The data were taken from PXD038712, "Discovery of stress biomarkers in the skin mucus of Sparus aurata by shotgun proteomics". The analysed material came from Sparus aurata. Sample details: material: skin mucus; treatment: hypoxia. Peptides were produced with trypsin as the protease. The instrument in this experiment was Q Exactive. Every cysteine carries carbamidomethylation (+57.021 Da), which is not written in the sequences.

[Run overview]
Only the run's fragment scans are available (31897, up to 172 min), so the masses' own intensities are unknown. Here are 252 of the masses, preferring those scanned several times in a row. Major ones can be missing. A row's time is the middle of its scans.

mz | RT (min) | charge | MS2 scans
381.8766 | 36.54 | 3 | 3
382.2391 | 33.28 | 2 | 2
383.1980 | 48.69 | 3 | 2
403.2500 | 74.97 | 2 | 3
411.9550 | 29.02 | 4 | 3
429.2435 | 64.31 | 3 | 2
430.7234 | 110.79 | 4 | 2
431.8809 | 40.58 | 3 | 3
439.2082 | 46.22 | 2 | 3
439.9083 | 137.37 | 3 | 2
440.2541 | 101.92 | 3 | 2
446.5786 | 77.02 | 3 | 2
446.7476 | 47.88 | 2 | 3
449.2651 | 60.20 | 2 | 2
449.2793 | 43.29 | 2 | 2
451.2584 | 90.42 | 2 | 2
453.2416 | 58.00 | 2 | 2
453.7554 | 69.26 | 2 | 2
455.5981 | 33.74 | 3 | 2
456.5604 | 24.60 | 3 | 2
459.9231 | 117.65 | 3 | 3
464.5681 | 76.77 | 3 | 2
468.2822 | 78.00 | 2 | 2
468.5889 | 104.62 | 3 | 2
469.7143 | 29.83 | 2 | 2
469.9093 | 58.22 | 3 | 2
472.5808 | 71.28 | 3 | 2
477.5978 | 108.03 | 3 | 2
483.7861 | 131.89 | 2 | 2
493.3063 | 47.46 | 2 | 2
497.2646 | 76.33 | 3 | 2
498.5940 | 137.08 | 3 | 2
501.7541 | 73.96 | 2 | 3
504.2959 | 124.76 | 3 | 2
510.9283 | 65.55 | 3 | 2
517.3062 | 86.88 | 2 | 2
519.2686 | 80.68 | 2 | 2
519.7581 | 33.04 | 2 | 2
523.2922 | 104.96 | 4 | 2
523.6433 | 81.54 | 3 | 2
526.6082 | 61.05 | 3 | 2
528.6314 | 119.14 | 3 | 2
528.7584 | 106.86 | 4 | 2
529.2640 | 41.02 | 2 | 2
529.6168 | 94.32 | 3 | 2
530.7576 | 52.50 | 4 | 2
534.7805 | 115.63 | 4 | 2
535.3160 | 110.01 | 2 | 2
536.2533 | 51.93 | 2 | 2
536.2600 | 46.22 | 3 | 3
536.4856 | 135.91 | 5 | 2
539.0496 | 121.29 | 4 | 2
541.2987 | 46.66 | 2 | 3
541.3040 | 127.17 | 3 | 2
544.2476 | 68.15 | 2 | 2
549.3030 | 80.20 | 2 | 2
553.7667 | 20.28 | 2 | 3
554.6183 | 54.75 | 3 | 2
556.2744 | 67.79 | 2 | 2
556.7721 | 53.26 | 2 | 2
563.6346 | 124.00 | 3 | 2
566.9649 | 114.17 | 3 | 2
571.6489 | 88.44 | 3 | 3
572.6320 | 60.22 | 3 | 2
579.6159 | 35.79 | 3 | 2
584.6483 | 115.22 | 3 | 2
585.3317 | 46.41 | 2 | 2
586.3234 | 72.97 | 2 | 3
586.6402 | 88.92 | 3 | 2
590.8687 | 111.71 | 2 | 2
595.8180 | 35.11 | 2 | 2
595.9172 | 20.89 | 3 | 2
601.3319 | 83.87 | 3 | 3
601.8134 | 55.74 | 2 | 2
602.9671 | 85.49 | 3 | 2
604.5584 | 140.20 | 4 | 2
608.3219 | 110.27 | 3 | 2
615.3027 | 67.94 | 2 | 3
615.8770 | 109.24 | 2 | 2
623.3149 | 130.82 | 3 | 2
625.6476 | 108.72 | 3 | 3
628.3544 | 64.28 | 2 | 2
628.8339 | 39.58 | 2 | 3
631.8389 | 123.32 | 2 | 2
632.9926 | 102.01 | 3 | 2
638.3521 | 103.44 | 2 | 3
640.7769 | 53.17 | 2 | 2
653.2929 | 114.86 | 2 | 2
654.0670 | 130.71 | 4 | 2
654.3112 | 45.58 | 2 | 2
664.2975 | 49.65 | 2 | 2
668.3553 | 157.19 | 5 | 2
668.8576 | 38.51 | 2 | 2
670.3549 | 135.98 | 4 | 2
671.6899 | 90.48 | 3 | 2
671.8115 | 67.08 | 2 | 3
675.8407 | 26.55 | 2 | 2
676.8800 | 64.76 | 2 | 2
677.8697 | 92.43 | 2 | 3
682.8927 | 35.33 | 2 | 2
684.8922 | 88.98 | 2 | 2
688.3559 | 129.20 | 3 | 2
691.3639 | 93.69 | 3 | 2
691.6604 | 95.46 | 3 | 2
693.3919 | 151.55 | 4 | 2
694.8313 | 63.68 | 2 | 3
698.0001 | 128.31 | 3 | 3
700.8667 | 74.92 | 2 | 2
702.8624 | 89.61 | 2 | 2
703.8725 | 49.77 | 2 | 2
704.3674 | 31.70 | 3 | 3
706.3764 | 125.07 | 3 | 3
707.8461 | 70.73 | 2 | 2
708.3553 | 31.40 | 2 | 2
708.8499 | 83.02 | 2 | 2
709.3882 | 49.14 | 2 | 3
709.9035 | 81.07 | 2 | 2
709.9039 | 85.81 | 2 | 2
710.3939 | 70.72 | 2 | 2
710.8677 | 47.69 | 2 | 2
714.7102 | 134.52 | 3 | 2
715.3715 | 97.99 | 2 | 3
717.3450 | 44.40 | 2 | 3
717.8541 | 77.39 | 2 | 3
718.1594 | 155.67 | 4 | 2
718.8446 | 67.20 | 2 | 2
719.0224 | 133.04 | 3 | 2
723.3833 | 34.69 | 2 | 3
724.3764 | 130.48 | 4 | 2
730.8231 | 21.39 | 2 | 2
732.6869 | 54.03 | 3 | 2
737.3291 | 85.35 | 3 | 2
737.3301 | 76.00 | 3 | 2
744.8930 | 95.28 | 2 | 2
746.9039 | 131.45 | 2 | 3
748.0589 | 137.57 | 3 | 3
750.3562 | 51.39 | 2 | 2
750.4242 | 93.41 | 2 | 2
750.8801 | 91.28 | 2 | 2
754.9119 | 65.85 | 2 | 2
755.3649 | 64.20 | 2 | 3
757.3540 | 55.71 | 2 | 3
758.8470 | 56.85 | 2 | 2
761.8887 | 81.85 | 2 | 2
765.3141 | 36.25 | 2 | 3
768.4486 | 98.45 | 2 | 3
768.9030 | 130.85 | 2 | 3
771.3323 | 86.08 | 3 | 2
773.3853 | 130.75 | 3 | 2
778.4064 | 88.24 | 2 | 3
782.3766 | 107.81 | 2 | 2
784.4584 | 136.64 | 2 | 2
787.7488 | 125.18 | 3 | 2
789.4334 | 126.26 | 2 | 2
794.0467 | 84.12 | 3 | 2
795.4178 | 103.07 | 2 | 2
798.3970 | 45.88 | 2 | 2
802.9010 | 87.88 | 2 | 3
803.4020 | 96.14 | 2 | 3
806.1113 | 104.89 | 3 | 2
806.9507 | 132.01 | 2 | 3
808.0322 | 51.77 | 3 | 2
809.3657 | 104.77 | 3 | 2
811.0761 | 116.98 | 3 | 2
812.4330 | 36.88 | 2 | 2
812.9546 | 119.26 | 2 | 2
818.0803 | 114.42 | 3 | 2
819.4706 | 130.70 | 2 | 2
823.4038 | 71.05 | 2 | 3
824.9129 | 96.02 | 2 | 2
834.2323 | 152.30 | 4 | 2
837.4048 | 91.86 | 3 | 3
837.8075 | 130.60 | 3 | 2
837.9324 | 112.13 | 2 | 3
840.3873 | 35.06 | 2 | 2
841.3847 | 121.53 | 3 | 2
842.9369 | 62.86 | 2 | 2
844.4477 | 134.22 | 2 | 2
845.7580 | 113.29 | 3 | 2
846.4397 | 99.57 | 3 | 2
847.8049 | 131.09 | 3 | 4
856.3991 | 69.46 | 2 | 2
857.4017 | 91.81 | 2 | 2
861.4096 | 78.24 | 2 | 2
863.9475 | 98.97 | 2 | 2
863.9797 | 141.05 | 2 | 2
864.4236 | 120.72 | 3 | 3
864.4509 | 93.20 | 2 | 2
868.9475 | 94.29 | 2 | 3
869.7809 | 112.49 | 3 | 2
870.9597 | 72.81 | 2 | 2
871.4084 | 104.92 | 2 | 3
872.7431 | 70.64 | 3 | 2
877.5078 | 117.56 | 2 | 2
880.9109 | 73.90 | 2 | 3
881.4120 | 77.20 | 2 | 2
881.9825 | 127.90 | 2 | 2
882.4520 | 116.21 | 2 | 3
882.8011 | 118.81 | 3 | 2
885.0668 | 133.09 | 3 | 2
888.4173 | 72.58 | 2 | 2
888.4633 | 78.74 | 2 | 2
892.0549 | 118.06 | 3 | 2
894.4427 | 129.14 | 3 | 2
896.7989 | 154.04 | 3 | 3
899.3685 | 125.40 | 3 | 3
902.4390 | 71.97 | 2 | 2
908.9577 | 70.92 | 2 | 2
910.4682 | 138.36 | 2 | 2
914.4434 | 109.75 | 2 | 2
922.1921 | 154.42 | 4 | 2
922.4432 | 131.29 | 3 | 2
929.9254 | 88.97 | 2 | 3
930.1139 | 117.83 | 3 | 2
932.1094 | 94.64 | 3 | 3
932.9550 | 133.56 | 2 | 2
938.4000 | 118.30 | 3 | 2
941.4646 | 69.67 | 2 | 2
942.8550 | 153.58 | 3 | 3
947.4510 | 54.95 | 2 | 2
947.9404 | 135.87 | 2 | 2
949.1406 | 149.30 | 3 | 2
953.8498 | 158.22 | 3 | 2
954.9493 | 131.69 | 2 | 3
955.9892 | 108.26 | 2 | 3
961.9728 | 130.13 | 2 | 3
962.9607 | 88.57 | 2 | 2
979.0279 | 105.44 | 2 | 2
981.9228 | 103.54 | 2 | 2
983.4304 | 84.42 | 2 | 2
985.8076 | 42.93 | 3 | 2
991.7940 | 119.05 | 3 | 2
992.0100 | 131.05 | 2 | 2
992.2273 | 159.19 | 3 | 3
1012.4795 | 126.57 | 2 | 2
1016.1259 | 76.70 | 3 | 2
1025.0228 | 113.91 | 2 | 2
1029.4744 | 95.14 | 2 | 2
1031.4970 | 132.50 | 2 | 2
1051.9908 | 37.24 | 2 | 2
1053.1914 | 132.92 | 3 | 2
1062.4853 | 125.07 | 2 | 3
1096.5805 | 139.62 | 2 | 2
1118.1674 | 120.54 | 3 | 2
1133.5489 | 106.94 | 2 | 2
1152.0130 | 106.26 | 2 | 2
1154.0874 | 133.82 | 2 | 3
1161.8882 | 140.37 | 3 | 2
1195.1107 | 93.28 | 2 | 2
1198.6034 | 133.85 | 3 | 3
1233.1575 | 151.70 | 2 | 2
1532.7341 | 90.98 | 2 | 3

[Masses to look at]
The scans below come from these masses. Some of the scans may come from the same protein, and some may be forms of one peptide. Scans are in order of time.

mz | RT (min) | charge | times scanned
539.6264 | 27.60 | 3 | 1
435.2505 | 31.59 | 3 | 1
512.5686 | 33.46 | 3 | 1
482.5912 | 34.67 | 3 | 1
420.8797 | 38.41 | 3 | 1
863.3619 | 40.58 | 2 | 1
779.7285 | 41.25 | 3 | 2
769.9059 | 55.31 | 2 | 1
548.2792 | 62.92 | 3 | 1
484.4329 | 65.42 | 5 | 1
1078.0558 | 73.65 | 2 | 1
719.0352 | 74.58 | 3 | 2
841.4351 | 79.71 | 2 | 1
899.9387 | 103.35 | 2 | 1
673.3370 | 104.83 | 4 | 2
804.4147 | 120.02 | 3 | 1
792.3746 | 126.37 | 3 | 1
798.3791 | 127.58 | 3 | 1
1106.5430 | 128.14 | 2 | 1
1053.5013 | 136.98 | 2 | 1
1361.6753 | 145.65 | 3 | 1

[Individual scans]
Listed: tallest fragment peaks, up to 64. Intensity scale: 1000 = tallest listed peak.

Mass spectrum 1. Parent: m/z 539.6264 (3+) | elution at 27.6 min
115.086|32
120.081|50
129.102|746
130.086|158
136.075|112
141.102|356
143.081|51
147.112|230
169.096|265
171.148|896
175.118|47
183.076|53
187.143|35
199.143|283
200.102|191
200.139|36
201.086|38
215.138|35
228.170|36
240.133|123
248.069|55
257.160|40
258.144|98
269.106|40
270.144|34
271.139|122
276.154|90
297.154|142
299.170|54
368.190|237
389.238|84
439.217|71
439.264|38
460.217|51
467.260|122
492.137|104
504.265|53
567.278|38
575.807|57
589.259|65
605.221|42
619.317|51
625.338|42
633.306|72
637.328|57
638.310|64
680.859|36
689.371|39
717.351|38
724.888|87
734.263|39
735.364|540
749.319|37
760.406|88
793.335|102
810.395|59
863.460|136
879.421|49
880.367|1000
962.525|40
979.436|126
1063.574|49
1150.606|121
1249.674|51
Candidates:
1) PAAQVSTVKPAQYEK - confident, 99%
What each peak is:
y(1) 147.112
y(2) 276.154
y(3) 439.217
y(4) 567.278
y(5) 638.310
y(6) 735.364
y(7) 863.460
y(8) 962.525
y(9) 1063.574
y(10) 1150.606
y(10) 2+ 575.807
y(11) 1249.674
y(11) 2+ 625.338
y(12) 2+ 689.371
y(13) 2+ 724.888
y(14) 2+ 760.406
b(2) 169.096
b(3) 240.133
b(4) 368.190
b(5) 467.260
y(1)-H2O 129.102
y(1)-NH3 130.086
y(2)-H2O 258.144
y(6)-H2O 717.351
y(12)-NH3 2+ 680.859
b(7)-H2O 637.328
a(2) 141.102
a(5) 439.264
int. AA-CO 115.086
int. AA 143.081
int. AQ 200.102
int. VK 228.170
int. AAQ 271.139
int. PAQ 297.154
int. AQV 299.170
int. PAQY 460.217
int. PAQYE 589.259
immonium Y 136.075

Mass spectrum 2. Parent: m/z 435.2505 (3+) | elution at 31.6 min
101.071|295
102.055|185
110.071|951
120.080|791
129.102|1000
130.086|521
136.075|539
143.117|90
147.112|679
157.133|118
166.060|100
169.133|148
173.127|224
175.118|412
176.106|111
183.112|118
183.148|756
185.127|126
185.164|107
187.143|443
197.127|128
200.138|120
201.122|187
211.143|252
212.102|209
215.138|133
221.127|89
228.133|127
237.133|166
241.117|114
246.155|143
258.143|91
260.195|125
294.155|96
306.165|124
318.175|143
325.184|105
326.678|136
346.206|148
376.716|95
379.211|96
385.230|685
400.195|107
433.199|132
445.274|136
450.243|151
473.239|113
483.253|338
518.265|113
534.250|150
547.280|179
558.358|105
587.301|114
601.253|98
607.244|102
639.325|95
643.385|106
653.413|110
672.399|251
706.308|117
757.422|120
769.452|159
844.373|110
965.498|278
Candidates:
1) KPIPDEHQVLK - fairly confident, 90%
What each peak is:
y(1) 147.112
y(2) 260.195
y(8) 965.498
y(8) 2+ 483.253
b(8) 2+ 473.239
y(1)-H2O 129.102
y(1)-NH3 130.086
int. PDEHQ 607.244
int. PDEHQV 706.308
immonium Q 101.071
immonium E 102.055
immonium H 110.071

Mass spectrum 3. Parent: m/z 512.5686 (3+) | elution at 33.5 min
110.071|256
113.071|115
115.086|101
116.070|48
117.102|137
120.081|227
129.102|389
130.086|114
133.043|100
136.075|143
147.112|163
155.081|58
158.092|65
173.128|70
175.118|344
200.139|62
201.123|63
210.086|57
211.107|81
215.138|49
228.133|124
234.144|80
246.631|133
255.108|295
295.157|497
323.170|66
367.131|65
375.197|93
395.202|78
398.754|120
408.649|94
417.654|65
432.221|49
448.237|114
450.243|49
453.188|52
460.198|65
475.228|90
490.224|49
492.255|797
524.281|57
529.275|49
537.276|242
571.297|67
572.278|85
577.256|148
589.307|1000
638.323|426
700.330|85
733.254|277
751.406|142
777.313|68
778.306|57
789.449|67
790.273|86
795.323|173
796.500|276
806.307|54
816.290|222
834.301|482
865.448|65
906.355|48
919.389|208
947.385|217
Candidates:
1) CGERDDTLPPGYR - confident, 99%
What each peak is:
y(1) 175.118
y(3) 395.202
y(4) 492.255
y(4) 2+ 246.631
y(5) 589.307
y(5) 2+ 295.157
b(6) 733.254
b(6) 2+ 367.131
b(7) 834.301
b(7) 2+ 417.654
b(8) 947.385
y(1)-NH3 158.092
y(4)-NH3 475.228
y(5)-NH3 572.278
b(7)-H2O 816.290
b(7)-H2O 2+ 408.649
a(1) 133.043
a(7) 806.307
a(8) 919.389
int. PG 155.081
int. TL 215.138
immonium Y 136.075

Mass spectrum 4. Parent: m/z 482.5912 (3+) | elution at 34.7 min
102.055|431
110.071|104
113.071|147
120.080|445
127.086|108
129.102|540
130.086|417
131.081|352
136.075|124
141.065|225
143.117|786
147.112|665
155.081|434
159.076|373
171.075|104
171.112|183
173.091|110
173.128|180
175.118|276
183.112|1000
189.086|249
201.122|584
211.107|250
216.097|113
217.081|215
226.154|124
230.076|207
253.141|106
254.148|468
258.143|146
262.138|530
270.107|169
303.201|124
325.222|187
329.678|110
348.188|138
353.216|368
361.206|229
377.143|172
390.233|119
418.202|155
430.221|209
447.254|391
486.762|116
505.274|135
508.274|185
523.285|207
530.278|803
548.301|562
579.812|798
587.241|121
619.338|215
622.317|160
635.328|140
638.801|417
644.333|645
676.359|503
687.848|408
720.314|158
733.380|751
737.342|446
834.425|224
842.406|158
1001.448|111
Candidates:
1) PGVVSTATGGATGSGVK - confident, 99%
What each peak is:
y(1) 147.112
y(3) 303.201
y(4) 390.233
y(5) 447.254
y(6) 548.301
y(7) 619.338
y(8) 676.359
y(9) 733.380
y(10) 834.425
b(2) 155.081
b(3) 254.148
b(4) 353.216
y(1)-H2O 129.102
y(1)-NH3 130.086
y(8)-H2O 2+ 329.678
b(6)-H2O 523.285
a(2) 127.086
a(3) 226.154
a(4) 325.222
int. TGG 216.097

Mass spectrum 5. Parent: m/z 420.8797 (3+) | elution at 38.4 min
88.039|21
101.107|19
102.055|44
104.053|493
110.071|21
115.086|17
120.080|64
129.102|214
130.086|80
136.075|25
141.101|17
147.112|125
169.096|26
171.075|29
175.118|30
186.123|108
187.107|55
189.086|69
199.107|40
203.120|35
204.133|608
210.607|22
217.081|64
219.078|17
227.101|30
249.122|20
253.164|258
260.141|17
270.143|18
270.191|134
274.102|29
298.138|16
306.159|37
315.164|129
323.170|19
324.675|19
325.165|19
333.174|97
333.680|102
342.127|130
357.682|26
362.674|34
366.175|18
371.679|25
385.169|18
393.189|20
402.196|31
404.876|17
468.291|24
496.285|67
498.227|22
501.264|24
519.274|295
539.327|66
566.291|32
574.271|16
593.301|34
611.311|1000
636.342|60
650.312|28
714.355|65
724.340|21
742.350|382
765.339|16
Candidates:
1) LRPEDMVSEGK - confident, 99%
What each peak is:
y(1) 147.112
y(2) 204.133
y(3) 333.174
y(4) 2+ 210.607
y(5) 519.274
y(5) 2+ 260.141
y(6) 650.312
y(7) 765.339
y(10) 2+ 574.271
b(2) 270.191
b(4) 496.285
b(5) 611.311
b(5) 2+ 306.159
b(6) 742.350
b(6) 2+ 371.679
y(1)-H2O 129.102
y(1)-NH3 130.086
y(2)-H2O 186.123
y(2)-NH3 187.107
y(3)-H2O 315.164
y(4)-H2O 402.196
y(5)-H2O 501.264
b(2)-NH3 253.164
b(3)-H2O 2+ 175.118
b(5)-H2O 593.301
b(6)-H2O 724.340
b(6)-H2O 2+ 362.674
a(4) 468.291
a(6) 714.355
int. SE-CO 189.086
int. PE-CO 199.107
int. SE 217.081
int. PE 227.101
int. SEG 274.102
int. PED 342.127
int. RPED 498.227
immonium D 88.039
immonium K 101.107
immonium E 102.055
immonium M 104.053

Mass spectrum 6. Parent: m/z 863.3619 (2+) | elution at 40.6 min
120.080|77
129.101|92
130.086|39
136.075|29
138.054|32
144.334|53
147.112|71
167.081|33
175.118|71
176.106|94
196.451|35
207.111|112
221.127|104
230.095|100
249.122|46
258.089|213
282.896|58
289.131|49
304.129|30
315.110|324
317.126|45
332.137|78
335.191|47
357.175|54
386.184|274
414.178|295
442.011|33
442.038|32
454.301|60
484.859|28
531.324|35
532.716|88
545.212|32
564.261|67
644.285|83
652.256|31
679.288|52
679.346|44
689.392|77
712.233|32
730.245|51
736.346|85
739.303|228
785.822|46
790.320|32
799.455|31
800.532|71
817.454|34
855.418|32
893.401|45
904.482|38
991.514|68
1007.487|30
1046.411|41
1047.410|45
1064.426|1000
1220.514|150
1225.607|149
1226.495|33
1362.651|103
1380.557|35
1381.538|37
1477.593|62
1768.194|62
Candidates:
1) FTPCGVPCQDNDSTK - confident, 99%
What each peak is:
y(1) 147.112
y(3) 335.191
y(5) 564.261
y(6) 679.288
y(9) 1064.426
y(9) 2+ 532.716
y(11) 1220.514
y(12) 1380.557
y(13) 1477.593
y(13) 2+ 739.303
b(2) 249.122
y(1)-H2O 129.101
y(1)-NH3 130.086
y(7)-NH3 790.320
y(9)-H2O 1046.411
y(9)-NH3 1047.410
b(5)-H2O 545.212
b(6)-H2O 644.285
a(2) 221.127
int. PC-CO 230.095
int. PC 258.089
int. PCG 315.110
int. CGV 317.126
int. PCGV 414.178
int. PCQDND 730.245
immonium F 120.080

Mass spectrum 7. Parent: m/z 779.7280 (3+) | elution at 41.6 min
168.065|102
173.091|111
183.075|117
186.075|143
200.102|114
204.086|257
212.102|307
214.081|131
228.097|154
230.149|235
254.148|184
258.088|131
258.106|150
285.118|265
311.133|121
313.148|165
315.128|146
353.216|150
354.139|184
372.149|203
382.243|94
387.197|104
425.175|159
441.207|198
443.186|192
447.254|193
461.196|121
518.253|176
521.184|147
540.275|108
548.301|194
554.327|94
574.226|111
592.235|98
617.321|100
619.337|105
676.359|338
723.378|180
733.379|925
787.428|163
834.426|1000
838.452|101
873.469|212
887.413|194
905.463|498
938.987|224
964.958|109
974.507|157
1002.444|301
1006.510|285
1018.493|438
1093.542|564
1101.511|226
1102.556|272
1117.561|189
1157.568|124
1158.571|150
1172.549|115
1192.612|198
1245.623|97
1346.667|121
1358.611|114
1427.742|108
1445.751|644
Compared with scan 4, this peptide measures about 891.41 Da heavier. Shared peaks include scan 4's y(5), y(6), y(7), y(8), y(9) and y(10).
Candidates:
1) ASSGSAMATKPGVVSTATGGATGSGVK - confident, 99%
What each peak is:
y(5) 447.254
y(6) 548.301
y(7) 619.337
y(8) 676.359
y(9) 733.379
y(10) 834.426
y(11) 905.463
y(12) 1006.510
y(13) 1093.542
y(14) 1192.612
y(17) 1445.751
y(17) 2+ 723.378
y(18) 2+ 787.428
y(20) 2+ 873.469
y(21) 2+ 938.987
y(22) 2+ 974.507
b(6) 461.196
b(7) 592.235
y(17)-H2O 1427.742
b(3)-H2O 228.097
b(4)-H2O 285.118
b(5)-H2O 372.149
b(6)-H2O 443.186
b(7)-H2O 574.226
int. AT 173.091
int. TK 230.149
int. PGV 254.148
int. PGVV 353.216
int. KPGV 382.243

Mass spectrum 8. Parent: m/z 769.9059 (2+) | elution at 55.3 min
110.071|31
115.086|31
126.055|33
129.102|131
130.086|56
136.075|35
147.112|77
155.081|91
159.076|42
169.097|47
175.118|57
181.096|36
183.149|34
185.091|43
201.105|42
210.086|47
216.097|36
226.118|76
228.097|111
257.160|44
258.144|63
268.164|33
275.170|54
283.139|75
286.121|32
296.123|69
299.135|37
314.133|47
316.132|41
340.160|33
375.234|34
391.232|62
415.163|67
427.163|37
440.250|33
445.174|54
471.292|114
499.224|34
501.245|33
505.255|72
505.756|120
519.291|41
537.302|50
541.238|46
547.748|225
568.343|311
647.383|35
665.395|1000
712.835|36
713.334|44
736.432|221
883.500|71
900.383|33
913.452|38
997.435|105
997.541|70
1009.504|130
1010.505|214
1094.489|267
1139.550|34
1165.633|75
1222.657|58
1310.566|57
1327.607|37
Candidates:
1) ASSAGPANFAPPPVQK - confident, 99%
What each peak is:
y(1) 147.112
y(2) 275.170
y(4) 471.292
y(5) 568.343
y(6) 665.395
y(7) 736.432
y(8) 883.500
y(9) 997.541
y(11) 1165.633
y(12) 1222.657
b(2) 159.076
y(1)-H2O 129.102
y(1)-NH3 130.086
y(2)-H2O 257.160
y(2)-NH3 258.144
b(3)-H2O 228.097
b(4)-H2O 299.135
int. GP 155.081
int. PA 169.097
int. SAG 216.097
int. AGP 226.118
int. PAN 283.139
int. GPAN 340.160
int. PPPV 391.232
int. PANFA 501.245
int. PPPVQ 519.291

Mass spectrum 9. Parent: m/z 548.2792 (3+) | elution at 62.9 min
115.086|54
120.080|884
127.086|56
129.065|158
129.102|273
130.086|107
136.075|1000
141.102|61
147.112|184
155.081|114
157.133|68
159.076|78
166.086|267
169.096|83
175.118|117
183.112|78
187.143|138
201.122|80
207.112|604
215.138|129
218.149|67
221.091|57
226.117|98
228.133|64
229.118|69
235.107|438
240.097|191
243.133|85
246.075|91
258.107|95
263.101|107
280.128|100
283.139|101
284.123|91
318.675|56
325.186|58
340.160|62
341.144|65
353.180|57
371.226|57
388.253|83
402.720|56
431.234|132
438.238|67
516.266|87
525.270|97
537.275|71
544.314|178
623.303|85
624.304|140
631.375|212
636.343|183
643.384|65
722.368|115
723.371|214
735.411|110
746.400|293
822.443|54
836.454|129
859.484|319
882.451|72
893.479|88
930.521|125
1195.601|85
Candidates:
1) KGHVDVVSASSAGPANF - confident, 99%
What each peak is:
y(1) 166.086
y(2) 280.128
b(5) 537.275
b(6) 636.343
b(6) 2+ 318.675
b(7) 735.411
b(8) 822.443
b(9) 893.479
b(13) 1195.601
y(2)-NH3 263.101
b(2)-NH3 169.096
b(8)-H2O 2+ 402.720
b(9)-H2O 2+ 438.238
b(11)-H2O 2+ 525.270
int. AGP 226.117
int. PAN 283.139
int. GPAN 340.160
immonium F 120.080

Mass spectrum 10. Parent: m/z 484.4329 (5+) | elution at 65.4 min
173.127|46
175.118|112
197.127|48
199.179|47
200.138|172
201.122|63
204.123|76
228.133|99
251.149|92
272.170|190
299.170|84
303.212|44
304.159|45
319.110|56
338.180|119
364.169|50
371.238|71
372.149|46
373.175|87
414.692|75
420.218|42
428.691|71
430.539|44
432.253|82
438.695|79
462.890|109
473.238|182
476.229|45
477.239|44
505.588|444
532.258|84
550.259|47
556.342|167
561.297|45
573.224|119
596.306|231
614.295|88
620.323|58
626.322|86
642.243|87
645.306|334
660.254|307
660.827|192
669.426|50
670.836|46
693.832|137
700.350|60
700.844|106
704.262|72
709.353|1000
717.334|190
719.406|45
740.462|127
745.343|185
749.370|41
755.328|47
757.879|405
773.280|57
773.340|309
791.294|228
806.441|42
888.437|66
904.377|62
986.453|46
Candidates:
1) MGERDDSLPPEFRPTEEERK - confident, 99%
What each peak is:
y(2) 303.212
y(3) 432.253
y(4) 561.297
y(7) 888.437
y(9) 2+ 596.306
y(10) 2+ 660.827
y(11) 2+ 709.353
y(11) 3+ 473.238
y(12) 2+ 757.879
y(12) 3+ 505.588
b(6) 704.262
b(7) 791.294
b(8) 904.377
y(11)-H2O 2+ 700.350
y(11)-NH3 2+ 700.844
y(12)-NH3 2+ 749.370
b(7)-H2O 773.280
int. SL-CO 173.127
int. SL 201.122
Likely also present: NLAIPVVNK [z=2] - b(2) 228.133, b(3) 299.170, y(5) 556.342, y(6) 669.426, y(7) 740.462

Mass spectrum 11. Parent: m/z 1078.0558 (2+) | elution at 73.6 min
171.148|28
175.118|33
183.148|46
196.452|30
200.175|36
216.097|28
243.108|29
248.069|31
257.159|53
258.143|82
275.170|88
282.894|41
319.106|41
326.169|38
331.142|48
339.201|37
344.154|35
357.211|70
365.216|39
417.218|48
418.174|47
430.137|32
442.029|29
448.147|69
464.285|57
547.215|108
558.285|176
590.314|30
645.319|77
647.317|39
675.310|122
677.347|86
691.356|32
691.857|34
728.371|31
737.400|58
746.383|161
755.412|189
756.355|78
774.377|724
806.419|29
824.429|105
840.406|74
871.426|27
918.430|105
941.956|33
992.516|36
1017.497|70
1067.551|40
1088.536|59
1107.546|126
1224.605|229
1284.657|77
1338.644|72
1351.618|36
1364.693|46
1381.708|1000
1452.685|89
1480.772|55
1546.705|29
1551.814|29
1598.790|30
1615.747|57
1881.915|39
Candidates:
1) KVESCAVPPVAVCLSPADQK - fairly confident, 90%
What each peak is:
y(2) 275.170
y(5) 558.285
y(6) 645.319
y(8) 918.430
y(9) 1017.497
y(10) 1088.536
y(12) 1284.657
y(13) 1381.708
y(13) 2+ 691.356
y(14) 1480.772
y(15) 1551.814
b(3) 357.211
b(6) 675.310
b(7) 774.377
b(8) 871.426
b(10) 1067.551
y(2)-H2O 257.159
y(2)-NH3 258.143
y(13)-NH3 1364.693
b(3)-H2O 339.201
a(2) 200.175
a(6) 647.317
a(7) 746.383
int. SC 248.069
int. SCA 319.106
int. CAV 331.142
int. AVPP 365.216
int. SCAV 418.174
int. ESCA 448.147
int. PPVAV 464.285
y(13) 2+ isotope 691.857

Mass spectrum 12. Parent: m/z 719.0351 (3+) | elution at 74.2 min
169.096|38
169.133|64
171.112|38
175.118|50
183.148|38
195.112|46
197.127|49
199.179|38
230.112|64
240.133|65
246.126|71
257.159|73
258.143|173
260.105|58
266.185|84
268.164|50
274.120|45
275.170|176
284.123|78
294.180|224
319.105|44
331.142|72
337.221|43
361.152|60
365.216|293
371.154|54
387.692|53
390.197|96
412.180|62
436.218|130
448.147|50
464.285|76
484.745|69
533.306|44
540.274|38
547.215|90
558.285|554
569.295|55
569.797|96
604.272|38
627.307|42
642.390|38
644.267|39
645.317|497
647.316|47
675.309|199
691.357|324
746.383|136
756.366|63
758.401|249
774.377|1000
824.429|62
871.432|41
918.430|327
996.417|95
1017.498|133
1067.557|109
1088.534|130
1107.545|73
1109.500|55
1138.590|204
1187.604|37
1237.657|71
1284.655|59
Same neutral mass as scan 11, in a different charge state. Shared peaks include scan 11's y(2), y(5), y(6), y(8), y(9), y(10), y(12) and y(13) 2+.
Candidates:
1) KVESCAVPPVAVCLSPADQK - confident, 99%
What each peak is:
y(2) 275.170
y(3) 390.197
y(5) 558.285
y(6) 645.317
y(7) 758.401
y(8) 918.430
y(9) 1017.498
y(10) 1088.534
y(11) 1187.604
y(12) 1284.655
y(13) 2+ 691.357
b(5) 604.272
b(6) 675.309
b(7) 774.377
b(7) 2+ 387.692
b(8) 871.432
b(8) 2+ 436.218
b(9) 2+ 484.745
b(10) 1067.557
b(11) 1138.590
b(11) 2+ 569.797
b(12) 1237.657
y(2)-H2O 257.159
y(2)-NH3 258.143
y(5)-H2O 540.274
y(6)-H2O 627.307
b(7)-H2O 756.366
a(6) 647.316
a(7) 746.383
int. PA 169.096
int. VP-CO 169.133
int. AV 171.112
int. PP 195.112
int. VP 197.127
int. CL-CO 246.126
int. VC 260.105
int. AVP 268.164
int. CL 274.120
int. PAD 284.123
int. VPP 294.180
int. SCA 319.105
int. CAV 331.142
int. CLS 361.152
int. AVPP 365.216
int. SPAD 371.154
int. PADQ 412.180
int. ESCA 448.147
int. PPVAV 464.285

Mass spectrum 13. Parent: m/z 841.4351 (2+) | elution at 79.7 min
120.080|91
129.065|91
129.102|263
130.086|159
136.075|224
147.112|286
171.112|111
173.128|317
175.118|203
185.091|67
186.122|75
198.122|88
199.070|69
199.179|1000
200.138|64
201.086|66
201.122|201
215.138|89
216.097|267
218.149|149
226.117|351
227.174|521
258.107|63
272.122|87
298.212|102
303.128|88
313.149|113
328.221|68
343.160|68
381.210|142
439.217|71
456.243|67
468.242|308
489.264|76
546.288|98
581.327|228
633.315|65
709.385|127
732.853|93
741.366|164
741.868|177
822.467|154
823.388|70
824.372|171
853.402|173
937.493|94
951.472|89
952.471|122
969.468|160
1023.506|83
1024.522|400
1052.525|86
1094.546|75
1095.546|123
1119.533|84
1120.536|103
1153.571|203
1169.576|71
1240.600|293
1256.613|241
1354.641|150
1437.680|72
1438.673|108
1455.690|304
Candidates:
1) LITNSESDLQLSYAK - confident, 99%
What each peak is:
y(1) 147.112
y(2) 218.149
y(3) 381.210
y(4) 468.242
y(5) 581.327
y(6) 709.385
y(7) 822.467
y(8) 937.493
y(9) 1024.522
y(10) 1153.571
y(11) 1240.600
y(12) 1354.641
y(13) 1455.690
b(2) 227.174
b(3) 328.221
y(1)-H2O 129.102
y(1)-NH3 130.086
y(2)-H2O 200.138
y(2)-NH3 201.122
y(13)-H2O 1437.680
y(13)-NH3 1438.673
a(2) 199.179
int. IT 215.138
int. TN 216.097
int. TNS 303.128
immonium Y 136.075

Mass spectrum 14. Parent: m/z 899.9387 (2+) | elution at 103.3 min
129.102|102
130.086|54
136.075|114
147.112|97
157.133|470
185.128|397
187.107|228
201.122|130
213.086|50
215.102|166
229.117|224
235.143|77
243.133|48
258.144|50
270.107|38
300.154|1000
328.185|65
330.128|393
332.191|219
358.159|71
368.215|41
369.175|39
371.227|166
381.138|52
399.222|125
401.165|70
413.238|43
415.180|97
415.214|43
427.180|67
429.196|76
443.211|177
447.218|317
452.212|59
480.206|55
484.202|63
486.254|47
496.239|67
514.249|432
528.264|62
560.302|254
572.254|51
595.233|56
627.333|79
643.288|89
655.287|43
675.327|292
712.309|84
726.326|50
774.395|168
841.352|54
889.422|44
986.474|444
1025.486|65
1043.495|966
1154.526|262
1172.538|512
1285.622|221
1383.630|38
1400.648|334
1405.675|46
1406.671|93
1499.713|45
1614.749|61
Candidates: unassigned

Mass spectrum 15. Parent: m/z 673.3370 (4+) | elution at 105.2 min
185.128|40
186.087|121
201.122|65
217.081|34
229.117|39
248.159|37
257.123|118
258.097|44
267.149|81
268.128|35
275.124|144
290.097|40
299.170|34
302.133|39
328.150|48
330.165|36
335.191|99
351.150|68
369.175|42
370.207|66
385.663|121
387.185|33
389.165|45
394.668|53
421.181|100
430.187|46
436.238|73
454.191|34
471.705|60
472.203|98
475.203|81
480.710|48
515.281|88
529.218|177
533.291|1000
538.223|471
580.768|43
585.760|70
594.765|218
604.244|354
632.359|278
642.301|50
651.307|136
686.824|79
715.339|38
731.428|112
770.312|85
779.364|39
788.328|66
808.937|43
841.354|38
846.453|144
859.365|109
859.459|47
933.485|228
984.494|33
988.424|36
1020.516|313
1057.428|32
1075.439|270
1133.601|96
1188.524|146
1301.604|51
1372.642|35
Candidates:
1) HHAEEPSATDLLAGQLSSDVVPTSTK - confident, 99%
What each peak is:
y(2) 248.159
y(3) 335.191
y(4) 436.238
y(5) 533.291
y(5) 2+ 267.149
y(6) 632.359
y(7) 731.428
y(8) 846.453
y(9) 933.485
y(10) 1020.516
y(11) 1133.601
b(2) 275.124
b(4) 475.203
b(5) 604.244
b(6) 2+ 351.150
b(7) 788.328
b(7) 2+ 394.668
b(8) 859.365
b(8) 2+ 430.187
b(9) 2+ 480.710
b(10) 1075.439
b(10) 2+ 538.223
b(11) 1188.524
b(11) 2+ 594.765
b(12) 1301.604
b(12) 2+ 651.307
b(13) 1372.642
b(13) 2+ 686.824
b(14) 2+ 715.339
b(15) 2+ 779.364
y(5)-H2O 515.281
b(3)-H2O 328.150
b(7)-H2O 770.312
b(7)-H2O 2+ 385.663
b(8)-H2O 841.354
b(8)-H2O 2+ 421.181
b(9)-H2O 2+ 471.705
b(10)-H2O 1057.428
b(10)-H2O 2+ 529.218
b(11)-H2O 2+ 585.760
b(12)-H2O 2+ 642.301
int. LA 185.128
int. GQ 186.087
int. LS 201.122
int. TD 217.081
int. DL 229.117
int. AGQ 257.123
int. SSD 290.097
int. GQL 299.170
int. SDV 302.133
int. TDL 330.165
int. LAGQ 370.207
int. PTST 387.185
int. SSDV 389.165
int. PSATD 472.203

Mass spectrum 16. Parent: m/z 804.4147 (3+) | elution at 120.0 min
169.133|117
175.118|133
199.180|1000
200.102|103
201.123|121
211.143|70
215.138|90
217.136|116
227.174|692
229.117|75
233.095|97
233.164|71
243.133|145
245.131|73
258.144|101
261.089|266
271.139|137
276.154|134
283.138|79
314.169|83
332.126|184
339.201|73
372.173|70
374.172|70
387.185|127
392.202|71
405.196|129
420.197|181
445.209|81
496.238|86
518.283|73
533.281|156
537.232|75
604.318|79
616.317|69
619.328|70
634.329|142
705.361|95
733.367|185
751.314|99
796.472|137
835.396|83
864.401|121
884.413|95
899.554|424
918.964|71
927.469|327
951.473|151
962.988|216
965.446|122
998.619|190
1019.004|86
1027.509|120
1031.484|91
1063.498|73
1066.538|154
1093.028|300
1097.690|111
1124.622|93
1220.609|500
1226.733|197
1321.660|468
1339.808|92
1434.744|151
Candidates:
1) LLMEAPANHITPTAFANTIEEK - confident, 99%
What each peak is:
y(2) 276.154
y(3) 405.196
y(4) 518.283
y(5) 619.328
y(6) 733.367
y(8) 951.473
y(11) 1220.609
y(12) 1321.660
y(13) 1434.744
y(17) 2+ 927.469
y(18) 2+ 962.988
y(19) 2+ 1027.509
y(20) 2+ 1093.028
b(2) 227.174
y(2)-H2O 258.144
y(3)-H2O 387.185
y(17)-NH3 2+ 918.964
y(19)-NH3 2+ 1019.004
a(2) 199.180
int. IT 215.138
int. LM-CO 217.136
int. ME-CO 233.095
int. IE 243.133
int. LM 245.131
int. ME 261.089
int. PAN 283.138
int. MEA 332.126
int. IEE 372.173
int. LME 374.172
int. PANH 420.197
int. LMEA 445.209
int. PANHI 533.281
int. PANHIT 634.329

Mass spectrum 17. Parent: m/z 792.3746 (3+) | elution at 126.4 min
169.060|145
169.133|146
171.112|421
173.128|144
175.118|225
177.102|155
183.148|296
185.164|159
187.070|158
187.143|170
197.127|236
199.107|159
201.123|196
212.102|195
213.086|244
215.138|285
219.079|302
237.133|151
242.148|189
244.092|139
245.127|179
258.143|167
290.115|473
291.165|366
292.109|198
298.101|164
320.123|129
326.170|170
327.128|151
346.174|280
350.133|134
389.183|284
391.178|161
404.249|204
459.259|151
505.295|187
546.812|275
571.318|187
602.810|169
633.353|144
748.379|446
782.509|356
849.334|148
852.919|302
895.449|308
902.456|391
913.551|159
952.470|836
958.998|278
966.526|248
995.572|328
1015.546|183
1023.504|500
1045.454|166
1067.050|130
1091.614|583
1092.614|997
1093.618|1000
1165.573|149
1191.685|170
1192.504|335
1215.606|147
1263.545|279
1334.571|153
Candidates:
1) EGEEDGLHLTEAAAGFDQTLSGK - fairly confident, 90%
What each peak is:
y(3) 291.165
y(4) 404.249
y(5) 505.295
y(6) 633.353
y(7) 748.379
y(8) 895.449
y(9) 952.470
y(10) 1023.504
y(12) 1165.573
b(2) 187.070
b(2)-H2O 169.060
b(3)-H2O 298.101
b(8)-H2O 849.334
b(11)-H2O 1192.504
b(12)-H2O 1263.545
b(13)-H2O 1334.571
int. LSG 258.143
int. GFD 320.123

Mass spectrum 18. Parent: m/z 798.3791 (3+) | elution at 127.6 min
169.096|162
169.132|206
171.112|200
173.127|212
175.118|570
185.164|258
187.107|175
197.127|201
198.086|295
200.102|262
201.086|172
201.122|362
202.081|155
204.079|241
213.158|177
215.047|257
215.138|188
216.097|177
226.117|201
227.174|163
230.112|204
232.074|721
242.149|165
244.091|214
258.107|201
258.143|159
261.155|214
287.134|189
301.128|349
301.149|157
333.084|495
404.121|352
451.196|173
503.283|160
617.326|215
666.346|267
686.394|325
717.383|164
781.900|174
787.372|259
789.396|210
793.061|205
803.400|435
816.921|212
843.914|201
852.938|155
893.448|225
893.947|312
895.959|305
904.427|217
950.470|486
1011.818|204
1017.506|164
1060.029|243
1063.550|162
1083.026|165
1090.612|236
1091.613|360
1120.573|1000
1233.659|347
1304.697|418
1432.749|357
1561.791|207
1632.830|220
Candidates:
1) ACGDAQSAAEGAALGLFHYDQLK - confident, 99%
What each peak is:
y(4) 503.283
y(5) 666.346
y(6) 803.400
y(7) 950.470
y(8) 1063.550
y(9) 1120.573
y(10) 1233.659
y(10) 2+ 617.326
y(11) 1304.697
y(13) 1432.749
y(14) 1561.791
y(15) 1632.830
y(15) 2+ 816.921
y(17) 2+ 895.959
b(2) 232.074
b(4) 404.121
y(16)-NH3 2+ 843.914
a(2) 204.079
int. GAA 200.102
int. SAA 230.112
int. ALG 242.149
int. GDA 244.091
int. AEG 258.107
int. AQS 287.134
int. CGD 333.084

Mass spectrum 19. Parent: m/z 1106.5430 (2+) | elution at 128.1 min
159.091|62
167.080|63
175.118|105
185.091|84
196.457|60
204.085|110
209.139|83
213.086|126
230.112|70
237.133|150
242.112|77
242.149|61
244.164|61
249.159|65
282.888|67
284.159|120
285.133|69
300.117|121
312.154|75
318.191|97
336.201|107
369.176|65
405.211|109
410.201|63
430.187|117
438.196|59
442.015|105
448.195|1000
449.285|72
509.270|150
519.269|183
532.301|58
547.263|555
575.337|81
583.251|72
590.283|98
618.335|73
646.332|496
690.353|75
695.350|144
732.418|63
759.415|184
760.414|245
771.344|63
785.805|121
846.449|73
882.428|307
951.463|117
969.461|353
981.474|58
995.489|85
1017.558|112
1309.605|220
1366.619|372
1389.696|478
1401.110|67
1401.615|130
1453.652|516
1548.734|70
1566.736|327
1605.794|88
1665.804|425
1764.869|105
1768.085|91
Candidates:
1) YFHVVISGPQDSPFEGGTFK - confident, 99%
What each peak is:
y(5) 509.270
y(8) 882.428
y(9) 969.461
y(12) 1309.605
y(13) 1366.619
y(14) 1453.652
y(15) 1566.736
y(16) 1665.804
y(17) 1764.869
y(18) 2+ 951.463
b(3) 448.195
b(4) 547.263
b(5) 646.332
b(6) 759.415
b(7) 846.449
y(15)-H2O 1548.734
b(3)-H2O 430.187
a(4) 519.269
a(5) 618.335
int. SP-H2O 167.080
int. SP 185.091
int. HV-CO 209.139
int. HV 237.133
int. SGP 242.112
int. FH 285.133
int. DSP 300.117
int. HVV 336.201
int. HVVI 449.285

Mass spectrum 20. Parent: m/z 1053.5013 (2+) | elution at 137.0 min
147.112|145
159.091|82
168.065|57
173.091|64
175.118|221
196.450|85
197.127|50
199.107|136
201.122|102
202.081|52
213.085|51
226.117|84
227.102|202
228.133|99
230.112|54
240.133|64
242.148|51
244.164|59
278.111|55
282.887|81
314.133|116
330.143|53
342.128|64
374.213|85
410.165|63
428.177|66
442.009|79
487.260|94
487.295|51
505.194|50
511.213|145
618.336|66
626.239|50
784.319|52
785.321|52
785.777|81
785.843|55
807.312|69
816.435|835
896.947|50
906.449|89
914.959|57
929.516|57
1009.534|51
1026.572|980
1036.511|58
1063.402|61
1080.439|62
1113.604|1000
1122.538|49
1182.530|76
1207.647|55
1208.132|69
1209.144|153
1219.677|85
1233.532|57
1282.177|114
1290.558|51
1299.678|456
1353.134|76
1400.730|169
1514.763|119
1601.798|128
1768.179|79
Candidates:
1) YDPESNTWSPIPTMLQAR - confident, 99%
What each peak is:
y(1) 175.118
y(3) 374.213
y(4) 487.295
y(5) 618.336
y(7) 816.435
y(8) 929.516
y(9) 1026.572
y(10) 1113.604
y(11) 1299.678
y(12) 1400.730
y(13) 1514.763
y(14) 1601.798
b(4) 505.194
b(7) 807.312
b(11) 1290.558
b(9)-NH3 1063.402
int. PT 199.107
int. SN 202.081
int. DP 213.085
int. PE 227.102
int. LQ 242.148
int. PES 314.133
int. DPE 342.128
int. PESN 428.177
immonium W 159.091

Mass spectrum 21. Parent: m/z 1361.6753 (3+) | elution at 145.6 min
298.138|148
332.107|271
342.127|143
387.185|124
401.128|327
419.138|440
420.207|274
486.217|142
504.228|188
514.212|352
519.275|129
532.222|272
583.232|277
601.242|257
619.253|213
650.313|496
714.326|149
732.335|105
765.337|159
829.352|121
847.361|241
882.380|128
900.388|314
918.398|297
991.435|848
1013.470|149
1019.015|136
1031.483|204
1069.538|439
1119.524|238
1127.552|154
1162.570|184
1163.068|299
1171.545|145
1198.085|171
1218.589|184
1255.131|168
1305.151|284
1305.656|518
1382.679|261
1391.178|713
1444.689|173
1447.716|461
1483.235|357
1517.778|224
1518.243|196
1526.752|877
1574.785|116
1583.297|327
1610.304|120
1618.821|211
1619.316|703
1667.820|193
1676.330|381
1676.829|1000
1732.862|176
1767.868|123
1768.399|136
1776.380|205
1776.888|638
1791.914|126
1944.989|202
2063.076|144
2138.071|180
Candidates:
1) TDDSLSLDALSALGDTLAADTPRPELPEVKPEDMVSEGK - confident, 99%
What each peak is:
y(4) 420.207
y(5) 519.275
y(6) 650.313
y(7) 765.337
y(9) 991.435
y(10) 1119.524
y(11) 1218.589
y(13) 1444.689
y(18) 2+ 1019.015
y(19) 2138.071
y(19) 2+ 1069.538
y(21) 2+ 1162.570
y(22) 2+ 1198.085
y(24) 2+ 1305.151
y(26) 2+ 1391.178
y(27) 2+ 1447.716
y(28) 2+ 1483.235
y(29) 2+ 1526.752
y(30) 2+ 1583.297
y(31) 2+ 1618.821
y(32) 2+ 1676.330
y(33) 2+ 1732.862
y(34) 2+ 1776.380
b(3) 332.107
b(4) 419.138
b(5) 532.222
b(6) 619.253
b(7) 732.335
b(8) 847.361
b(9) 918.398
b(10) 1031.483
y(29)-NH3 2+ 1518.243
y(30)-NH3 2+ 1574.785
y(31)-NH3 2+ 1610.304
y(32)-NH3 2+ 1667.820
y(34)-NH3 2+ 1767.868
b(4)-H2O 401.128
b(5)-H2O 514.212
b(6)-H2O 601.242
b(7)-H2O 714.326
b(8)-H2O 829.352
b(9)-H2O 900.388
b(10)-H2O 1013.470
b(12)-H2O 1171.545
a(5) 504.228
int. PED 342.127
int. SLDA 387.185
y(21) 2+ isotope 1163.068
y(24) 2+ isotope 1305.656
y(31) 2+ isotope 1619.316
y(32) 2+ isotope 1676.829
y(34) 2+ isotope 1776.888

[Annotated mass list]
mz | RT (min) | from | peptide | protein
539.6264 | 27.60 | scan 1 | PAAQVSTVKPAQYEK | cast
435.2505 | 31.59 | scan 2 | KPIPDEHQVLK | SEC31A
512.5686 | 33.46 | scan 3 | CGERDDTLPPGYR | cast
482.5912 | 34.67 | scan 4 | PGVVSTATGGATGSGVK | cast
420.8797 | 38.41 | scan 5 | LRPEDMVSEGK | cast
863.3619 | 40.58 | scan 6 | FTPCGVPCQDNDSTK | ZZEF1
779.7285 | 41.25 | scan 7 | ASSGSAMATKPGVVSTATGGATGSGVK | cast
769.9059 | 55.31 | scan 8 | ASSAGPANFAPPPVQK | cast
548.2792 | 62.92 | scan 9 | KGHVDVVSASSAGPANF | cast
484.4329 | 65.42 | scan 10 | MGERDDSLPPEFRPTEEERK | cast
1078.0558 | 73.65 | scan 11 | KVESCAVPPVAVCLSPADQK | cast
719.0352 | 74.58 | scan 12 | KVESCAVPPVAVCLSPADQK | cast
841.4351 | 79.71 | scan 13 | LITNSESDLQLSYAK | ZZEF1
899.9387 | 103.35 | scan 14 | unknown | -
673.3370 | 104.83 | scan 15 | HHAEEPSATDLLAGQLSSDVVPTSTK | cast
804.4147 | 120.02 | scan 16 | LLMEAPANHITPTAFANTIEEK | LAP3
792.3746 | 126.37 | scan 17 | EGEEDGLHLTEAAAGFDQTLSGK | LAP3
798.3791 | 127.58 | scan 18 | ACGDAQSAAEGAALGLFHYDQLK | LAP3
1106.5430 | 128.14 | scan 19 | YFHVVISGPQDSPFEGGTFK | ube2nb
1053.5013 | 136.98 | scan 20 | YDPESNTWSPIPTMLQAR | GAN
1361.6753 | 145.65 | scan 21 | TDDSLSLDALSALGDTLAADTPRPELPEVKPEDMVSEGK | cast

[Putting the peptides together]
- Scans 1, 3, 4, 5, 7, 8, 9, 10, 11, 12, 15 and 21: 11 peptides of Calpastatin (cast, A0A671UB59). These scans cover residues 35-76, 261-273, 321-344, 406-416, 515-534, 722-760, 916-935 and 1034-1059 of its 1064 residues.
- Scans 6 and 13: 2 peptides of Zinc finger ZZ-type and EF-hand domain containing 1 (ZZEF1, A0A671TZN4). These scans cover residues 1457-1471 and 2609-2623 of its 3002 residues.
- Scans 16, 17 and 18: 3 peptides of Cytosol aminopeptidase (LAP3, A0A671YJU8). These scans cover residues 43-65, 143-165 and 200-221 of its 518 residues.